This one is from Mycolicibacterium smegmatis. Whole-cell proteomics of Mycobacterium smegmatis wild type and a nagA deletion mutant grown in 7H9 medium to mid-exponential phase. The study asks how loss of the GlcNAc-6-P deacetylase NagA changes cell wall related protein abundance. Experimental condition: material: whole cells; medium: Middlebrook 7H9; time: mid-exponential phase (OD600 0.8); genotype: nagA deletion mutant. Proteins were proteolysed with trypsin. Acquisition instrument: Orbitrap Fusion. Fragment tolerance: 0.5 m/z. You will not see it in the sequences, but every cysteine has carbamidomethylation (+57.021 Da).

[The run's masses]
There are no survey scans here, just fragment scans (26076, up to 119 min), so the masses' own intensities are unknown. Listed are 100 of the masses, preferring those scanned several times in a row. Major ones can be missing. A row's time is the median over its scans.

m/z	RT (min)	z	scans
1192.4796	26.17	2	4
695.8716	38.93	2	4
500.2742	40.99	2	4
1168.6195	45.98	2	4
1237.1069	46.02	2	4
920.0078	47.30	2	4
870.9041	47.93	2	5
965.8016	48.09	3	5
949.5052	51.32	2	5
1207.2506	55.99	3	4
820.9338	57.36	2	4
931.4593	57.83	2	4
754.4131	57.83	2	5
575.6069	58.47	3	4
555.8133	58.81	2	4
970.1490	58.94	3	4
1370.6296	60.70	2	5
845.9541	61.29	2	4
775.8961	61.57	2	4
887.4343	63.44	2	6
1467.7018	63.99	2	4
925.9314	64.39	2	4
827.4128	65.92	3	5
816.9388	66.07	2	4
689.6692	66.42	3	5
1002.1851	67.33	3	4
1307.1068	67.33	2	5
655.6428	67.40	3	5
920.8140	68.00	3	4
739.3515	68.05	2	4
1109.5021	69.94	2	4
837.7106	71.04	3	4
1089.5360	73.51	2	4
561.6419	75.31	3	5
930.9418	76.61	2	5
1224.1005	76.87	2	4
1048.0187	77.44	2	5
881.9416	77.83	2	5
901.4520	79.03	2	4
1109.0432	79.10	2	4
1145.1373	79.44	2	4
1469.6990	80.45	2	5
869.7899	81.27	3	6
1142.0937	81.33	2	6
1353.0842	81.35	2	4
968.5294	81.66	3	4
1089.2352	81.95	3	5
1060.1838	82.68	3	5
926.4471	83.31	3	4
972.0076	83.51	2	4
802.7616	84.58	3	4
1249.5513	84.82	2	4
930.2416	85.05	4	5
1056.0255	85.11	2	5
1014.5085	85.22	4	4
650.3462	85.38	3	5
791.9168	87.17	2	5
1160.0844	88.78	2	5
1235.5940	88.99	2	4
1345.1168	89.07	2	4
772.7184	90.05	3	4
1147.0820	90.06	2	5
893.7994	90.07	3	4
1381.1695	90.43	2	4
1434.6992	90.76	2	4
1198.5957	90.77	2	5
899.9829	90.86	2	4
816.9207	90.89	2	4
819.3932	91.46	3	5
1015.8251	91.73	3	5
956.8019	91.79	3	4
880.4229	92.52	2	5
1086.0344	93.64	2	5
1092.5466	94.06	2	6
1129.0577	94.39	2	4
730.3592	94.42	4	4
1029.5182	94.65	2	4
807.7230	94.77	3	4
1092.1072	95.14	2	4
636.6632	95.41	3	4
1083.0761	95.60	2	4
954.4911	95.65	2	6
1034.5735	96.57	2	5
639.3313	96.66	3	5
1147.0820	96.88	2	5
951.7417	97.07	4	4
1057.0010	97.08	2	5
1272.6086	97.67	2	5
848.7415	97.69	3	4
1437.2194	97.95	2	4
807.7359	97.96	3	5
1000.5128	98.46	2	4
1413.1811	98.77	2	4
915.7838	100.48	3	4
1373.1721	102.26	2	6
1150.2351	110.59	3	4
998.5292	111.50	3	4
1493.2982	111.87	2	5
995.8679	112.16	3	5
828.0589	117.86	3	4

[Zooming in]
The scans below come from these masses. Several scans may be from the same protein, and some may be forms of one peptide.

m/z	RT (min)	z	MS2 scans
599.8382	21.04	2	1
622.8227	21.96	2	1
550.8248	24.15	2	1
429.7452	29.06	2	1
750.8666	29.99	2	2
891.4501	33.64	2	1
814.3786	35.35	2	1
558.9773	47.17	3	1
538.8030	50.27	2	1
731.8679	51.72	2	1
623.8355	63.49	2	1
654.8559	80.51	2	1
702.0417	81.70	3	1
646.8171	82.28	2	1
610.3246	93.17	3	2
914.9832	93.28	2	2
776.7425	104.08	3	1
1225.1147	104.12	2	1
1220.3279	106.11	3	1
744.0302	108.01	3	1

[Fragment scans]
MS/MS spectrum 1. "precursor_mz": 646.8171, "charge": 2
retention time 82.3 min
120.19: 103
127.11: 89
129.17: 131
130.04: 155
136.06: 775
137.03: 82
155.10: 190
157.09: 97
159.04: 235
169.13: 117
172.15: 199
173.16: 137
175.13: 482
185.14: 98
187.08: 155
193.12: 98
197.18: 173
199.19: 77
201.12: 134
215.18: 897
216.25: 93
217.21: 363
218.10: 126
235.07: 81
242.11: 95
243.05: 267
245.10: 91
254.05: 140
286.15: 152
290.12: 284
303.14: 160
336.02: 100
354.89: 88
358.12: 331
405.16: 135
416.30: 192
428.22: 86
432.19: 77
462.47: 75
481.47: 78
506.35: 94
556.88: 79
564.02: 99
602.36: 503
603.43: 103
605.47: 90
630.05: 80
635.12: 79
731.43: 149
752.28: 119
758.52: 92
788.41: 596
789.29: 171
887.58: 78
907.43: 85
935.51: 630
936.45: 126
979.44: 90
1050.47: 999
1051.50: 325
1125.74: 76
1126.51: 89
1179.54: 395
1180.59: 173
Rank 1: IEDFGEWLQR
Match confidence: 0.99
Runners-up: none in contention
Source protein: Linear gramicidin synthetase subunit D (mps2, Q3L891)
Fragment ions: y1 175.13; y2 303.14; y3 416.30; y4 602.36; y5 731.43; y6 788.41; y7 935.51; y8 1050.47; y9 1179.54; b2 243.05; b3 358.12; y1-H2O 157.09; y2-NH3 286.15; a2 215.18; imm. F 120.19; imm. W 159.04; y4 iso1 603.43; y6 iso1 789.29; y7 iso1 936.45; y8 iso1 1051.50; y9 iso1 1180.59

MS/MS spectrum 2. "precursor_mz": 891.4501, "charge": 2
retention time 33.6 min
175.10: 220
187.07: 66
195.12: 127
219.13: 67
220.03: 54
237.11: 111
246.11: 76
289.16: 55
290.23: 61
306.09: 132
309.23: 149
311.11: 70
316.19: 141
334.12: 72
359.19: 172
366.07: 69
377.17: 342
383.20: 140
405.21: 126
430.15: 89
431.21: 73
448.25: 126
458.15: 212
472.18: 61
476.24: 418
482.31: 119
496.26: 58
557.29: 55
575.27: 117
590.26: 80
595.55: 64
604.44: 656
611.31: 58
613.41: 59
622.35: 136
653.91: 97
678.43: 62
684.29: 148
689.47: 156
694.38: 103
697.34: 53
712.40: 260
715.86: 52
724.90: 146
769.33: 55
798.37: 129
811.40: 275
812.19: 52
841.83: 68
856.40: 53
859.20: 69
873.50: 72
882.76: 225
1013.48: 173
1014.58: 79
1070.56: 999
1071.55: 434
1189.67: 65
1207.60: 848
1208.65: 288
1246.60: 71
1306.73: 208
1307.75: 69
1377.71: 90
Rank 1: VSFAAVHGSDVTEVHAR
Match confidence: 0.99
Runners-up: none in contention
Source protein: Linear gramicidin synthetase subunit D (mps2, Q3L891)
Fragment ions: y1 175.10; y2 246.11; y3 383.20; y4 482.31; y5 611.31; y7 811.40; y9 1013.48; y10 1070.56; y11 1207.60; y11^2+ 604.44; y12 1306.73; y12^2+ 653.91; y13 1377.71; y13^2+ 689.47; y14^2+ 724.90; y15^2+ 798.37; b2 187.07; b3 334.12; b4 405.21; b5 476.24; b6 575.27; b8 769.33; b9 856.40; y11-H2O 1189.67; y14-H2O^2+ 715.86; b3-H2O 316.19; b5-H2O 458.15; b6-H2O 557.29; a3 306.09; a4 377.17; a5 448.25; b7-H2O or y6-H2O 694.38; y6 or b7 712.40; precursor-H2O^2+ 882.76; y9 iso1 1014.58; y10 iso1 1071.55; y11 iso1 1208.65; y12 iso1 1307.75

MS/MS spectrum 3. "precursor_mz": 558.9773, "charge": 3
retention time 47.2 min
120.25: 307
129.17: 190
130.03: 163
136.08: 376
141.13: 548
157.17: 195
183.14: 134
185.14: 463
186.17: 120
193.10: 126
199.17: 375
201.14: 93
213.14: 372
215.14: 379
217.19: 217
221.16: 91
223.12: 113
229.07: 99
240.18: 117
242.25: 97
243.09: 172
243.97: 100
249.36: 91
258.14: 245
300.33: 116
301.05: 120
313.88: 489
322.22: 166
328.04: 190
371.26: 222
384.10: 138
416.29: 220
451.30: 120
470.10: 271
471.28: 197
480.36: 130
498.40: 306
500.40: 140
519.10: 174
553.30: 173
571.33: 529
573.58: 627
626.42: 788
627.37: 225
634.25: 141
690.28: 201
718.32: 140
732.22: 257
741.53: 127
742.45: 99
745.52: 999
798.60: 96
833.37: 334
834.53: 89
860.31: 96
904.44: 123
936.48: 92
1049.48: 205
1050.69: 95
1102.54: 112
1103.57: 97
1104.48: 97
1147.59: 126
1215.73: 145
Rank 1: RLEATFDTDPLLRK
Match confidence: 0.99
Runners-up: none in contention
Source protein: Linear gramicidin synthetase subunit D (mps2, Q3L891)
Fragment ions: y3 416.29; y5 626.42; y5^2+ 313.88; y6 741.53; y9 1104.48; b2^2+ 136.08; b5 571.33; b6 718.32; b7 833.37; b9 1049.48; b10^2+ 573.58; a2 242.25; a1 or y1-H2O 129.17; a3 or y6^2+ 371.26; imm. F 120.25; y5 iso1 627.37; b7 iso1 834.53

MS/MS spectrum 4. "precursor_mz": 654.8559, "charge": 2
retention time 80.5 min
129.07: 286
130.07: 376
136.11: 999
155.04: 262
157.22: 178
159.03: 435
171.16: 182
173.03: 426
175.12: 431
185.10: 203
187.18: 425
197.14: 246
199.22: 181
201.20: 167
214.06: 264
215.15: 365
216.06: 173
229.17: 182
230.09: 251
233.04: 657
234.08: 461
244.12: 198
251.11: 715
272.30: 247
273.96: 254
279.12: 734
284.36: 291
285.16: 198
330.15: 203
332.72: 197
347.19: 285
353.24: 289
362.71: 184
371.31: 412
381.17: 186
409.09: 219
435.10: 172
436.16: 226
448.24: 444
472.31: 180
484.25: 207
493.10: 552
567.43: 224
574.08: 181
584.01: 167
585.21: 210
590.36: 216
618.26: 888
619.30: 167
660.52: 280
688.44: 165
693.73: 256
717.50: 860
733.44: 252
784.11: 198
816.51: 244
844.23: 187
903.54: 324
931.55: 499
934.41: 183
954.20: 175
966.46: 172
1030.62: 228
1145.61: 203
Rank 1: YDVDVVGLTLSK
Match confidence: 0.99
Runners-up: none in contention
Source protein: Mycolic acid synthase (mmaA2, I7G9W3)
Fragment ions: y3 347.19; y4 448.24; y6 618.26; y7 717.50; y8 816.51; y9 931.55; y10 1030.62; y11 1145.61; b2 279.12; b4 493.10; y1-H2O 129.07; y1-NH3 130.07; y3-NH3 330.15; a2 251.11; a9 934.41; y6 iso1 619.30

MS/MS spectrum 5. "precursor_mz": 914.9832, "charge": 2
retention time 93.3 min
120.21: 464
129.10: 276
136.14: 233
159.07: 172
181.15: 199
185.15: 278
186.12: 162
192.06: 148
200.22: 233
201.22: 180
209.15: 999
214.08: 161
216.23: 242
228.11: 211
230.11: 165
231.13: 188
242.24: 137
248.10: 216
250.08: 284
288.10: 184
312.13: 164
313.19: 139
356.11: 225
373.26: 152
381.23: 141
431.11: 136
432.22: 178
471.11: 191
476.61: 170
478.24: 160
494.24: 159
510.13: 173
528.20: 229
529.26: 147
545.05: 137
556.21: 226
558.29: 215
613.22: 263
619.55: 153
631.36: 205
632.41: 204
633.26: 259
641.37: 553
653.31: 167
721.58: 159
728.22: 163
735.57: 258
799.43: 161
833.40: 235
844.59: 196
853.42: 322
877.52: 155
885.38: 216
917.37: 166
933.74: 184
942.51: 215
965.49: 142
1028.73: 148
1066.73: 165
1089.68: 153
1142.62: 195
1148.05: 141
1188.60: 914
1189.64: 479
Rank 1: AHFDGLPVDFVAQAITK
Match confidence: 0.99
Runners-up: none in contention
Source protein: Linear gramicidin synthetase subunit D (mps2, Q3L891)
Fragment ions: y2 248.10; y4 432.22; y6 631.36; y8 877.52; y11 1188.60; b2 209.15; b3 356.11; b4 471.11; b5 528.20; b6 641.37; y1-H2O 129.10; y2-H2O 230.11; y2-NH3 231.13; b5-H2O 510.13; a2 181.15; imm. F 120.21; y11 iso1 1189.64

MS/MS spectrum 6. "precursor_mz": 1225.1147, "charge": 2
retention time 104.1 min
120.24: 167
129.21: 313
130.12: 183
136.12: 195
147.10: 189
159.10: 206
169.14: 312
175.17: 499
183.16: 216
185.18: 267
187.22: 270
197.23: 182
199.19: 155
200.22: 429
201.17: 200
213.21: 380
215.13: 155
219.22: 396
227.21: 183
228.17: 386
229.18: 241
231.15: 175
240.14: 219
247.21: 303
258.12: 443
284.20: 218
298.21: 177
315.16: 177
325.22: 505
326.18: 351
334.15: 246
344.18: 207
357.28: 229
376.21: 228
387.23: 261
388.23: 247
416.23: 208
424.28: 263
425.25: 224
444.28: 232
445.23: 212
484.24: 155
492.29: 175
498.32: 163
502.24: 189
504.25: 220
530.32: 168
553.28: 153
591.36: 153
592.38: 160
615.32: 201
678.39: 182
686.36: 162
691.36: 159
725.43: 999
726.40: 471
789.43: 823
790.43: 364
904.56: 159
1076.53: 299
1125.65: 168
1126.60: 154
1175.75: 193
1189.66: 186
Rank 1: FVEQFGEPVQVLTADPM[Oxidation]IAWR
Match confidence: 0.90
Runners-up: none in contention
Source protein: Linear gramicidin synthetase subunit D (mps2, Q3L891)
Fragment ions: y1 175.17; y6 789.43; y7 904.56; y9 1076.53; y10 1189.66; b2 247.21; b3 376.21; b4 504.25; y2-NH3 344.18; b6-NH3 691.36; a2 219.22; imm. W 159.10; y6 iso1 790.43

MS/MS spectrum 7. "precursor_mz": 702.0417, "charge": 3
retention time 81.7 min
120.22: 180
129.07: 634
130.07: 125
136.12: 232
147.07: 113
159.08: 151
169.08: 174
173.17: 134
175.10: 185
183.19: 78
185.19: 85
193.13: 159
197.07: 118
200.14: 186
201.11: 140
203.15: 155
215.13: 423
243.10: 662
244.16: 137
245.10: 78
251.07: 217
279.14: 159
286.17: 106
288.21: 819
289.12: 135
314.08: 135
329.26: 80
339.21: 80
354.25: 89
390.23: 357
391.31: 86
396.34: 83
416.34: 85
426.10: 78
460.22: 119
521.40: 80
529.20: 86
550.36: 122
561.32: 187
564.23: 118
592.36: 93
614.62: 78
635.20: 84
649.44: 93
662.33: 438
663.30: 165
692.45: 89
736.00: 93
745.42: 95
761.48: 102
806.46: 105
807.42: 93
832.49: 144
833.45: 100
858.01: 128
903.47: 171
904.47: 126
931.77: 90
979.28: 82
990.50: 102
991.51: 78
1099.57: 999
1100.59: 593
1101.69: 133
Rank 1: LEFMLGDAKPVAAVTTGDLR
Match confidence: 0.99
Runners-up: none in contention
Source protein: Linear gramicidin synthetase subunit D (mps2, Q3L891)
Fragment ions: y1 175.10; y2 288.21; y4 460.22; y5 561.32; y6 662.33; y7 761.48; y8 832.49; y9 903.47; y11 1099.57; y11^2+ 550.36; y12^2+ 614.62; y15^2+ 736.00; y17^2+ 858.01; y18^2+ 931.77; b2 243.10; b3 390.23; b7 806.46; b11-H2O^2+ 592.36; a2 215.13; imm. F 120.22; b3 iso1 391.31; y6 iso1 663.30; y8 iso1 833.45; y9 iso1 904.47; y11 iso1 1100.59

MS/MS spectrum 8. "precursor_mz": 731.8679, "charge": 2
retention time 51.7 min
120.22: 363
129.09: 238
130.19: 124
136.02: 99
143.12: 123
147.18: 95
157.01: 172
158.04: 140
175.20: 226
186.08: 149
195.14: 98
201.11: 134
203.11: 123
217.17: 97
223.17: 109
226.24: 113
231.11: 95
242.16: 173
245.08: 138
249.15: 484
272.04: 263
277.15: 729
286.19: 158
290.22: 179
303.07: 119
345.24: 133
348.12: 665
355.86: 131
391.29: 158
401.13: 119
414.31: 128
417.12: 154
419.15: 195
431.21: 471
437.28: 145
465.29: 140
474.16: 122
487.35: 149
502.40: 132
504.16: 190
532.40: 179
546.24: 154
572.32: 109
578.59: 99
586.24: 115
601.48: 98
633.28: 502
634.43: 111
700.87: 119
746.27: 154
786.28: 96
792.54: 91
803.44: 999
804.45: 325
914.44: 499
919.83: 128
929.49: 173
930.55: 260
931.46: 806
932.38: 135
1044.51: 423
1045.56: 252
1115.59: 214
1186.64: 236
Rank 1: FEAALQGLSDQQR
Match confidence: 0.99
Runners-up: none in contention
Source protein: Linear gramicidin synthetase subunit D (mps2, Q3L891)
Fragment ions: y1 175.20; y2 303.07; y3 431.21; y4 546.24; y5 633.28; y6 746.27; y7 803.44; y8 931.46; y9 1044.51; y10 1115.59; y11 1186.64; b2 277.15; b3 348.12; b4 419.15; b5 532.40; y1-H2O 157.01; y2-NH3 286.19; y8-NH3 914.44; b4-H2O 401.13; a2 249.15; a4 391.29; y5 iso1 634.43; y7 iso1 804.45; y8 iso1 932.38; y9 iso1 1045.56

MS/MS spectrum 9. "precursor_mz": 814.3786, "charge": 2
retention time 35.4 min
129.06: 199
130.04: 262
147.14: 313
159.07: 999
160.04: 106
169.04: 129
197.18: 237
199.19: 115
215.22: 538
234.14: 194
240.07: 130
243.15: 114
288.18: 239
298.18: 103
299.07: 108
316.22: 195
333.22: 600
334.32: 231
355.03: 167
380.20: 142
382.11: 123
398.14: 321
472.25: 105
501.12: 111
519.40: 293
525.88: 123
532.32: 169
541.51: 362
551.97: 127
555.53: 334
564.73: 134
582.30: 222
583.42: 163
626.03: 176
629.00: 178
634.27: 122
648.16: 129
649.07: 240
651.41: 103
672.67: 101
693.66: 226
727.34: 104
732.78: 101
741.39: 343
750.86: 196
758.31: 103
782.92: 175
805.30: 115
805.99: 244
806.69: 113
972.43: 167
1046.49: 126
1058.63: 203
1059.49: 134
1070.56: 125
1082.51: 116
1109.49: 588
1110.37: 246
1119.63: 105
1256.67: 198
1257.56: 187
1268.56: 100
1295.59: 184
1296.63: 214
Rank 1: ELEGEEREHWWK
Match confidence: 0.99
Runners-up: none in contention
Source protein: Nitroreductase (MSMEG_2027, A0QU01)
Fragment ions: y1 147.14; y2 333.22; y3 519.40; y7 1070.56; y9 1256.67; y9^2+ 629.00; b2 243.15; b8 972.43; b9 1109.49; b9^2+ 555.53; b10 1295.59; b11^2+ 741.39; y1-H2O 129.06; y2-NH3 316.22; a2 215.22; precursor-H2O^2+ 805.30; imm. W 159.07; b9 iso1 1110.37; y9 iso1 1257.56

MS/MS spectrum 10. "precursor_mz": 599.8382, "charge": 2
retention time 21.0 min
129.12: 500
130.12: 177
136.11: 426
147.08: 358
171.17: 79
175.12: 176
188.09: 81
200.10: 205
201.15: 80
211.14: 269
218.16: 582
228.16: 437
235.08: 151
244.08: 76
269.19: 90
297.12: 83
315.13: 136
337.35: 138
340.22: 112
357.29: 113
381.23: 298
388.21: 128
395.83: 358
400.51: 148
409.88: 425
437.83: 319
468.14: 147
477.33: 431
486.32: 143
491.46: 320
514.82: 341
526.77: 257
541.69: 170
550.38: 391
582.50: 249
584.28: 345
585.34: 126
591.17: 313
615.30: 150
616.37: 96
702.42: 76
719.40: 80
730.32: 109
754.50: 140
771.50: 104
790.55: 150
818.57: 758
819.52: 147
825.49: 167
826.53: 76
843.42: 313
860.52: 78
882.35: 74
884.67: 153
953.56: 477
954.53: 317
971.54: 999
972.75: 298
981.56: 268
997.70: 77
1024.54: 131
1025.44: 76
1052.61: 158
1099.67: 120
Rank 1: VQSLRPHYAK
Match confidence: 0.99
Runners-up: none in contention
Source protein: Mycolic acid synthase (mmaA2, I7G9W3)
Fragment ions: y1 147.08; y2 218.16; y3 381.23; y5 615.30; y6 771.50; y8 971.54; y8^2+ 486.32; y9 1099.67; y9^2+ 550.38; b2 228.16; b3 315.13; b5 584.28; b7 818.57; b7^2+ 409.88; b8 981.56; b8^2+ 491.46; b9 1052.61; b9^2+ 526.77; y1-H2O 129.12; b2-NH3 211.14; b3-H2O 297.12; a9 1024.54; a2 or y2-H2O 200.10; precursor-H2O^2+ 591.17; imm. Y 136.11; b5 iso1 585.34; b7 iso1 819.52

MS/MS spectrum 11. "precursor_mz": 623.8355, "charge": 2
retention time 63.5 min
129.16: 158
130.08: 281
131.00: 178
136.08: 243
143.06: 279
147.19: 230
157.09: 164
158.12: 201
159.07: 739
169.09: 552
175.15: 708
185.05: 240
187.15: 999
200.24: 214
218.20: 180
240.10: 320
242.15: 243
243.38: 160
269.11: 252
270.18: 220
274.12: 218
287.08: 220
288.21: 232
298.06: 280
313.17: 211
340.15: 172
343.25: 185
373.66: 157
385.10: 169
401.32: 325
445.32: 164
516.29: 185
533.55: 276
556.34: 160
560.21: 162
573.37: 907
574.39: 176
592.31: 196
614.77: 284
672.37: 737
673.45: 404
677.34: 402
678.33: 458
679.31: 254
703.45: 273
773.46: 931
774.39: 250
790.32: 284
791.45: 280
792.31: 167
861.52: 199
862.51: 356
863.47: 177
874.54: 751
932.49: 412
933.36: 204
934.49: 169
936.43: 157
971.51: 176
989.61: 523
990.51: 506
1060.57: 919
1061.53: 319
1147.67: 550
Rank 1: VSADTTVGDLLR
Match confidence: 0.99
Runners-up: none in contention
Source protein: Linear gramicidin synthetase subunit D (mps2, Q3L891)
Fragment ions: y1 175.15; y2 288.21; y3 401.32; y4 516.29; y5 573.37; y6 672.37; y7 773.46; y8 874.54; y9 989.61; y10 1060.57; y11 1147.67; b2 187.15; y1-H2O 157.09; y1-NH3 158.12; y5-NH3 556.34; y9-H2O 971.51; b2-H2O 169.09; b3-H2O 240.10; a2 159.07; precursor-H2O^2+ 614.77; y5 iso1 574.39; y6 iso1 673.45; y7 iso1 774.39; y10 iso1 1061.53

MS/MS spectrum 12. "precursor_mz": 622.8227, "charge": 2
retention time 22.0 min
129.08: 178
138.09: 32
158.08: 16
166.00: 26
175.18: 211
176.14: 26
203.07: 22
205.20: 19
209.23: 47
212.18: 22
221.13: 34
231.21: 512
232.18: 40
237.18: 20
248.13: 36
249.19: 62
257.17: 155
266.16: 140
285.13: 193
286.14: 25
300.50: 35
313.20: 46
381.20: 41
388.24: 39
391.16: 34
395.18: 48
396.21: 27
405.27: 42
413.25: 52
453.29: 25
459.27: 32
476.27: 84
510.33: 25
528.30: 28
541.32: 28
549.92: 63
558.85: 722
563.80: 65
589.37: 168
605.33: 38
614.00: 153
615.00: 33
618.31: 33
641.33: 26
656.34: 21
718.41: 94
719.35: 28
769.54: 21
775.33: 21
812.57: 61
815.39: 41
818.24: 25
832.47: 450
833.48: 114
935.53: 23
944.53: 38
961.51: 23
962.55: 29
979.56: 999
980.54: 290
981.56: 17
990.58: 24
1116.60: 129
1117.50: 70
Rank 1: KHFNELATER
Match confidence: 0.99
Runners-up: none in contention
Source protein: Linear gramicidin synthetase subunit D (mps2, Q3L891)
Fragment ions: y1 175.18; y3 405.27; y4 476.27; y5 589.37; y6 718.41; y7 832.47; y8 979.56; y9 1116.60; y9^2+ 558.85; b2 266.16; b3 413.25; b5 656.34; b6 769.54; y1-NH3 158.08; y3-NH3 388.24; y4-NH3 459.27; y7-NH3 815.39; y8-H2O 961.51; y8-NH3 962.55; b2-H2O 248.13; b2-NH3 249.19; b3-H2O 395.18; b4-NH3 510.33; precursor-H2O^2+ 614.00; y6 iso1 719.35; y7 iso1 833.48; y8 iso1 980.54; y9 iso1 1117.50

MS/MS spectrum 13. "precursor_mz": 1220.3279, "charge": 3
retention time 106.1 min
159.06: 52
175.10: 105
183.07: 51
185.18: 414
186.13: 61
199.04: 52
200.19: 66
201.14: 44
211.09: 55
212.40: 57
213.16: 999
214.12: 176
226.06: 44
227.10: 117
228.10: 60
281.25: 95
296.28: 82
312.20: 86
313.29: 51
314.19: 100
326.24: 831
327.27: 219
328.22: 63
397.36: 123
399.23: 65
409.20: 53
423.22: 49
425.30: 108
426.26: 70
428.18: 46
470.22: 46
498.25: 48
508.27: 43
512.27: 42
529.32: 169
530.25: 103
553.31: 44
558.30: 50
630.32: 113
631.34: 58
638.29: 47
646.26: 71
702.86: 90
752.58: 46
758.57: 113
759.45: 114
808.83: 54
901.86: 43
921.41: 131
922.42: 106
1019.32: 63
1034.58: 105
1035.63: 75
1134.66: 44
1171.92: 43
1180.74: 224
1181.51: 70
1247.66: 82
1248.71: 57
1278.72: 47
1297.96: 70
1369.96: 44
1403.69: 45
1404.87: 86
Rank 1: LVIVPESIAGSPDDLHALLVSEGVNVLYQTPSAVR
Match confidence: 0.90
Runners-up: none in contention
Source protein: Linear gramicidin synthetase subunit D (mps2, Q3L891)
Fragment ions: y1 175.10; y5 529.32; y6 630.32; y8 921.41; y9 1034.58; y11 1247.66; y13 1403.69; y13^2+ 702.86; y27^2+ 1404.87; b2 213.16; b3 326.24; b4 425.30; b13 1278.72; b27^2+ 1369.96; y5-NH3 512.27; a2 185.18; a4 397.36; y6 iso1 631.34; y9 iso1 1035.63

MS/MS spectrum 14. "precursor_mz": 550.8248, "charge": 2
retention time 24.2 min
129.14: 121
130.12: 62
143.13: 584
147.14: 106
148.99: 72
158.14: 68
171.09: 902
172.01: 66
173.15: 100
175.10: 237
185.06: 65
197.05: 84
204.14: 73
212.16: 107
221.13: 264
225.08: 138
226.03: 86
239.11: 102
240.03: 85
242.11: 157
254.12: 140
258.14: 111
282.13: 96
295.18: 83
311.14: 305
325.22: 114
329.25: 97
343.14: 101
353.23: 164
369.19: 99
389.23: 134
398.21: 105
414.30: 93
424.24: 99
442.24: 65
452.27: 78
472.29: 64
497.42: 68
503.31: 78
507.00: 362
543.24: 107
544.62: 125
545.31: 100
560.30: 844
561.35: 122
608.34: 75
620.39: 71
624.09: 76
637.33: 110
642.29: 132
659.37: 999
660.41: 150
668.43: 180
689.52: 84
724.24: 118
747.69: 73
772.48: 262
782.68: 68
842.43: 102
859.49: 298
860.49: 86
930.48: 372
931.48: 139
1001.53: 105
Rank 1: LQTAVAGITAR
Match confidence: 0.35
Runners-up: LQTVAAGITAR, 0.15
Source protein: Cytochrome P450 (MSMEI_1136, I7FFH0), if the peptide is right
Fragment ions for the leading candidate: y1 175.10; y9 859.49; b2 242.11; b3 343.14; b4 414.30; y1-NH3 158.14; y3-H2O 329.25; y4-H2O 442.24; y9-NH3 842.43; b2-NH3 225.08; b3-H2O 325.22; y9 iso1 860.49

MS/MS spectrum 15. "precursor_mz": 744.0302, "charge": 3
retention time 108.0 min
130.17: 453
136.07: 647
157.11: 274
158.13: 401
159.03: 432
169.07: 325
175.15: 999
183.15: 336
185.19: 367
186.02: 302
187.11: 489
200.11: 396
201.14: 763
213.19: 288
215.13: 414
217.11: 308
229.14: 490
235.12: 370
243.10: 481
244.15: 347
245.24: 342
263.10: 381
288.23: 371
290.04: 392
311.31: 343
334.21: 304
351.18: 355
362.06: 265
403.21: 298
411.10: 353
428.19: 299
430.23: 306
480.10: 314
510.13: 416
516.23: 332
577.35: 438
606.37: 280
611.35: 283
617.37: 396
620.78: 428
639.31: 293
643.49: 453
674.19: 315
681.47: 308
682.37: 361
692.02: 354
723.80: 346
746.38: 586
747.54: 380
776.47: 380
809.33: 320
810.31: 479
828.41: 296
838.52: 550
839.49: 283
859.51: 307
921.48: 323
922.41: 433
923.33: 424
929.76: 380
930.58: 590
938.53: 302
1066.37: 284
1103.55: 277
Rank 1: VEYDTSVFDVSEIETLIDR
Match confidence: 0.99
Runners-up: none in contention
Source protein: Linear gramicidin synthetase subunit D (mps2, Q3L891)
Fragment ions: y1 175.15; y2 290.04; y3 403.21; y4 516.23; y5 617.37; y6 746.38; y7 859.51; y18^2+ 1066.37; b2 229.14; y1-H2O 157.11; a2 201.14; imm. Y 136.07

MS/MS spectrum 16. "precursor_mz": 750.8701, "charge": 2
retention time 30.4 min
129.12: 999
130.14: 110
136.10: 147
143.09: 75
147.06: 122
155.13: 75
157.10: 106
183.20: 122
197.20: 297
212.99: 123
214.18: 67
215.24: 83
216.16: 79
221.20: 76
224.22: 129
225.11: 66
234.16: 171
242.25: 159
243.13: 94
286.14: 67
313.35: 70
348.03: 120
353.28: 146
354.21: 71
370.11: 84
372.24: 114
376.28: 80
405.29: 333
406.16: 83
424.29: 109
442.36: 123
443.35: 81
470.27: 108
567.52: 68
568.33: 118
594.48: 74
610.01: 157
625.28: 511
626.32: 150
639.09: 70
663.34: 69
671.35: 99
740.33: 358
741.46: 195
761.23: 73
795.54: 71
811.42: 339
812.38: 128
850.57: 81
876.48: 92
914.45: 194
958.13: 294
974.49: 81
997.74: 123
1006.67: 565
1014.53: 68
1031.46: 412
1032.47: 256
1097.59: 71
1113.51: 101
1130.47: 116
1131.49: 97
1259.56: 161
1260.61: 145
Rank 1: KIEVGYAN[Deamidated]GYGNSK
Match confidence: 0.99
Runners-up: none in contention
Source protein: Linear gramicidin synthetase subunit D (mps2, Q3L891)
Fragment ions: y1 147.06; y2 234.16; y4 405.29; y5 568.33; y6 625.28; y7 740.33; y8 811.42; y9 974.49; y10 1031.46; y11 1130.47; y12 1259.56; b2 242.25; b4 470.27; b8 876.48; y1-H2O 129.12; y10-NH3 1014.53; y11-NH3 1113.51; b2-H2O 224.22; b3-H2O 353.28; a4 442.36; imm. Y 136.10; y4 iso1 406.16; y6 iso1 626.32; y7 iso1 741.46; y8 iso1 812.38; y10 iso1 1032.47; y11 iso1 1131.49; y12 iso1 1260.61

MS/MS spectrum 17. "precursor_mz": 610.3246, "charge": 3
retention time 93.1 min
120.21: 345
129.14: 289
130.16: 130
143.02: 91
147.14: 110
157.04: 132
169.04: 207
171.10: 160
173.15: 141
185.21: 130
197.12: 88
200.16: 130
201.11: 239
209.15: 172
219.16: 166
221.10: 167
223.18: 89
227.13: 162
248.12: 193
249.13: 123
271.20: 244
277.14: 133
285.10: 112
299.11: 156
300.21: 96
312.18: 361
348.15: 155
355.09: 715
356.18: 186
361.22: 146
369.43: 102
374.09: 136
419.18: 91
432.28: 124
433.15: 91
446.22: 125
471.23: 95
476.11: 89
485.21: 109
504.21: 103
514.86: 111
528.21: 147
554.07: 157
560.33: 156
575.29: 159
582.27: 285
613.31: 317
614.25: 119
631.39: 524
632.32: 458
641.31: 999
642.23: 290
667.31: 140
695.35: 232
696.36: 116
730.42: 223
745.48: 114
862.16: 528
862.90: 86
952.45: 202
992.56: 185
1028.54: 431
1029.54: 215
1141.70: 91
The same neutral mass as scan 5, at another charge and at about the same time. Shared peaks include that scan's b2, b4, b5, b6, y2, y4 and y6.
Rank 1: AHFDGLPVDFVAQAITK
Match confidence: 0.99
Runners-up: none in contention
Source protein: Linear gramicidin synthetase subunit D (mps2, Q3L891)
Fragment ions: y1 147.14; y2 248.12; y3 361.22; y4 432.28; y5 560.33; y6 631.39; y7 730.42; y9 992.56; b2 209.15; b4 471.23; b5 528.21; b6 641.31; b8^2+ 419.18; b9 952.45; y1-H2O 129.14; a6 or y6-H2O 613.31; imm. F 120.21; b6 iso1 642.23

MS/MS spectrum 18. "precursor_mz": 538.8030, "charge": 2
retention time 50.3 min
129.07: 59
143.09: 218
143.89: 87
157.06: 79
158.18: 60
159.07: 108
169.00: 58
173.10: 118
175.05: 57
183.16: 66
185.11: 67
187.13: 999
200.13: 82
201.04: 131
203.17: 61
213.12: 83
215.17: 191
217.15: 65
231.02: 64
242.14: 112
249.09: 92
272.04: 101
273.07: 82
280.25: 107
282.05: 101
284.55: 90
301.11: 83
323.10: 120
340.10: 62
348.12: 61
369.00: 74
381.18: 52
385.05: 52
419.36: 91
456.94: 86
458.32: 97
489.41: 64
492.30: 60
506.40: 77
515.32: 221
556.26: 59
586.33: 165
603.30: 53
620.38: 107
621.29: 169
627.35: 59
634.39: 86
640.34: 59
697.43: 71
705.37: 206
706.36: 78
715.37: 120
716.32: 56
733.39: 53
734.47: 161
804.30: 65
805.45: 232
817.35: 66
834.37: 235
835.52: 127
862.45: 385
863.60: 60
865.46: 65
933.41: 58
Rank 1: TLFEAPTVAK
Match confidence: 0.90
Runners-up: none in contention
Source protein: Linear gramicidin synthetase subunit D (mps2, Q3L891)
Fragment ions: y5 515.32; y6 586.33; y7 715.37; y8 862.45; b2 215.17; y1-H2O 129.07; y2-H2O 200.13; y7-H2O 697.43; a2 187.13; y7 iso1 716.32; y8 iso1 863.60

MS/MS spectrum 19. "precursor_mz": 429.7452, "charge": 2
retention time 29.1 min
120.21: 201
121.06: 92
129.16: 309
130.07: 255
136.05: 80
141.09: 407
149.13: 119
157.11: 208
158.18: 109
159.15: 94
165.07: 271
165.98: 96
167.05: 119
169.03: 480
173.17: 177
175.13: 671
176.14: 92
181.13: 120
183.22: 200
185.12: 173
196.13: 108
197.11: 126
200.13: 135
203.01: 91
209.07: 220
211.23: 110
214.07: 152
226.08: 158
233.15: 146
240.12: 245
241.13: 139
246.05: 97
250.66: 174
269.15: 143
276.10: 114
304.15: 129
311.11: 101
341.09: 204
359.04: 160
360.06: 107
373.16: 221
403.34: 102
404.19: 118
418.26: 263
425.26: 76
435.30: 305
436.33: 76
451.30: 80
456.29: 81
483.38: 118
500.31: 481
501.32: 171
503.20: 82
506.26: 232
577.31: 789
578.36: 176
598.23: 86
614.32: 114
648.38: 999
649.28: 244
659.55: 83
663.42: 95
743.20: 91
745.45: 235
Rank 1: LPAAAPYR
Match confidence: 0.99
Runners-up: none in contention
Source protein: Linear gramicidin synthetase subunit D (mps2, Q3L891)
Fragment ions: y1 175.13; y3 435.30; y4 506.26; y5 577.31; y6 648.38; y7 745.45; b2 211.23; y1-H2O 157.11; y3-NH3 418.26; a2 183.22; imm. Y 136.05; y3 iso1 436.33; y5 iso1 578.36; y6 iso1 649.28

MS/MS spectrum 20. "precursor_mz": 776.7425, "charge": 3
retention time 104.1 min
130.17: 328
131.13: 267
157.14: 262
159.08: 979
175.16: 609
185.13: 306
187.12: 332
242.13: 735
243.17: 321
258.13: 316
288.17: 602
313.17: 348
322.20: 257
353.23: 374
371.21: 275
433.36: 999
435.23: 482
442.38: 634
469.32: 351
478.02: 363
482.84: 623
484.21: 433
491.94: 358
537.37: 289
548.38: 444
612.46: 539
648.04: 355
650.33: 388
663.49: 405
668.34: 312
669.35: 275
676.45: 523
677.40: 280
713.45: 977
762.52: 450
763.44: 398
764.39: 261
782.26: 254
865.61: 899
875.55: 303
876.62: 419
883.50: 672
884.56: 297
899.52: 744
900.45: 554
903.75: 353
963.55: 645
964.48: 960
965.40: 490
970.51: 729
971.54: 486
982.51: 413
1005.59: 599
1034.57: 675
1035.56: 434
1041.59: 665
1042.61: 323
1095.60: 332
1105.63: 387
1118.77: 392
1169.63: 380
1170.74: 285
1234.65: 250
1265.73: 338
Rank 1: SQHTTINTVLQAAWTQLLM[Oxidation]R
Match confidence: 0.99
Runners-up: none in contention
Source protein: Linear gramicidin synthetase subunit D (mps2, Q3L891)
Fragment ions: y1 175.16; y2 322.20; y3 435.23; y4 548.38; y5 676.45; y7 963.55; y8 1034.57; y9 1105.63; b3 353.23; b6 668.34; b7 782.26; b8 883.50; b8^2+ 442.38; b9 982.51; b9^2+ 491.94; b10 1095.60; b11^2+ 612.46; b12^2+ 648.04; y1-H2O 157.14; b5-H2O 537.37; b6-H2O 650.33; b9-H2O 964.48; imm. W 159.08; y5 iso1 677.40; b8 iso1 884.56; b9-H2O iso1 965.40; y8 iso1 1035.56

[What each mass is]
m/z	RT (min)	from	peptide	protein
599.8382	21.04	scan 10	VQSLRPHYAK	mmaA2
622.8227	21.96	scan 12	KHFNELATER	mps2
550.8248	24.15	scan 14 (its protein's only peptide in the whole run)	LQTAVAGITAR (only a guess)	Cytochrome P450 (I7FFH0), if the peptide is right (rests on one peptide)
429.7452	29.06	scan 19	LPAAAPYR	mps2
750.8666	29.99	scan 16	KIEVGYAN[Deamidated]GYGNSK	mps2
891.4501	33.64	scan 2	VSFAAVHGSDVTEVHAR	mps2
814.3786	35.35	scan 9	ELEGEEREHWWK	Nitroreductase (A0QU01)
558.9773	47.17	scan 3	RLEATFDTDPLLRK	mps2
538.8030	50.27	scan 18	TLFEAPTVAK	mps2
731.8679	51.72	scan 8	FEAALQGLSDQQR	mps2
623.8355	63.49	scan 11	VSADTTVGDLLR	mps2
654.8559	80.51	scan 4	YDVDVVGLTLSK	mmaA2
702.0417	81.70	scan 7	LEFMLGDAKPVAAVTTGDLR	mps2
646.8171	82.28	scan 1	IEDFGEWLQR	mps2
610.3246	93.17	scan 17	AHFDGLPVDFVAQAITK	mps2
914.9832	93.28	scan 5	AHFDGLPVDFVAQAITK	mps2
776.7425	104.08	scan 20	SQHTTINTVLQAAWTQLLM[Oxidation]R	mps2
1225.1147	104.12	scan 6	FVEQFGEPVQVLTADPM[Oxidation]IAWR	mps2
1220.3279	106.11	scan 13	LVIVPESIAGSPDDLHALLVSEGVNVLYQTPSAVR	mps2
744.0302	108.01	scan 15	VEYDTSVFDVSEIETLIDR	mps2

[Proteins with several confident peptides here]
- Scans 1, 2, 3, 5, 6, 7, 8, 11, 12, 13, 15, 16, 17, 18, 19 and 20: 15 peptides of Linear gramicidin synthetase subunit D (mps2, Q3L891). These scans cover residues 1152-1172, 1251-1258, 1319-1338, 1378-1389, 1470-1488, 1624-1643, 1744-1778, 2083-2092, 2108-2124, 2196-2218, 2318-2331, 2402-2418 and 2467-2489 of its 2559 residues.
- Scans 4 and 10: 2 peptides of Mycolic acid synthase (mmaA2, I7G9W3). These scans cover residues 92-103 and 231-240 of its 294 residues.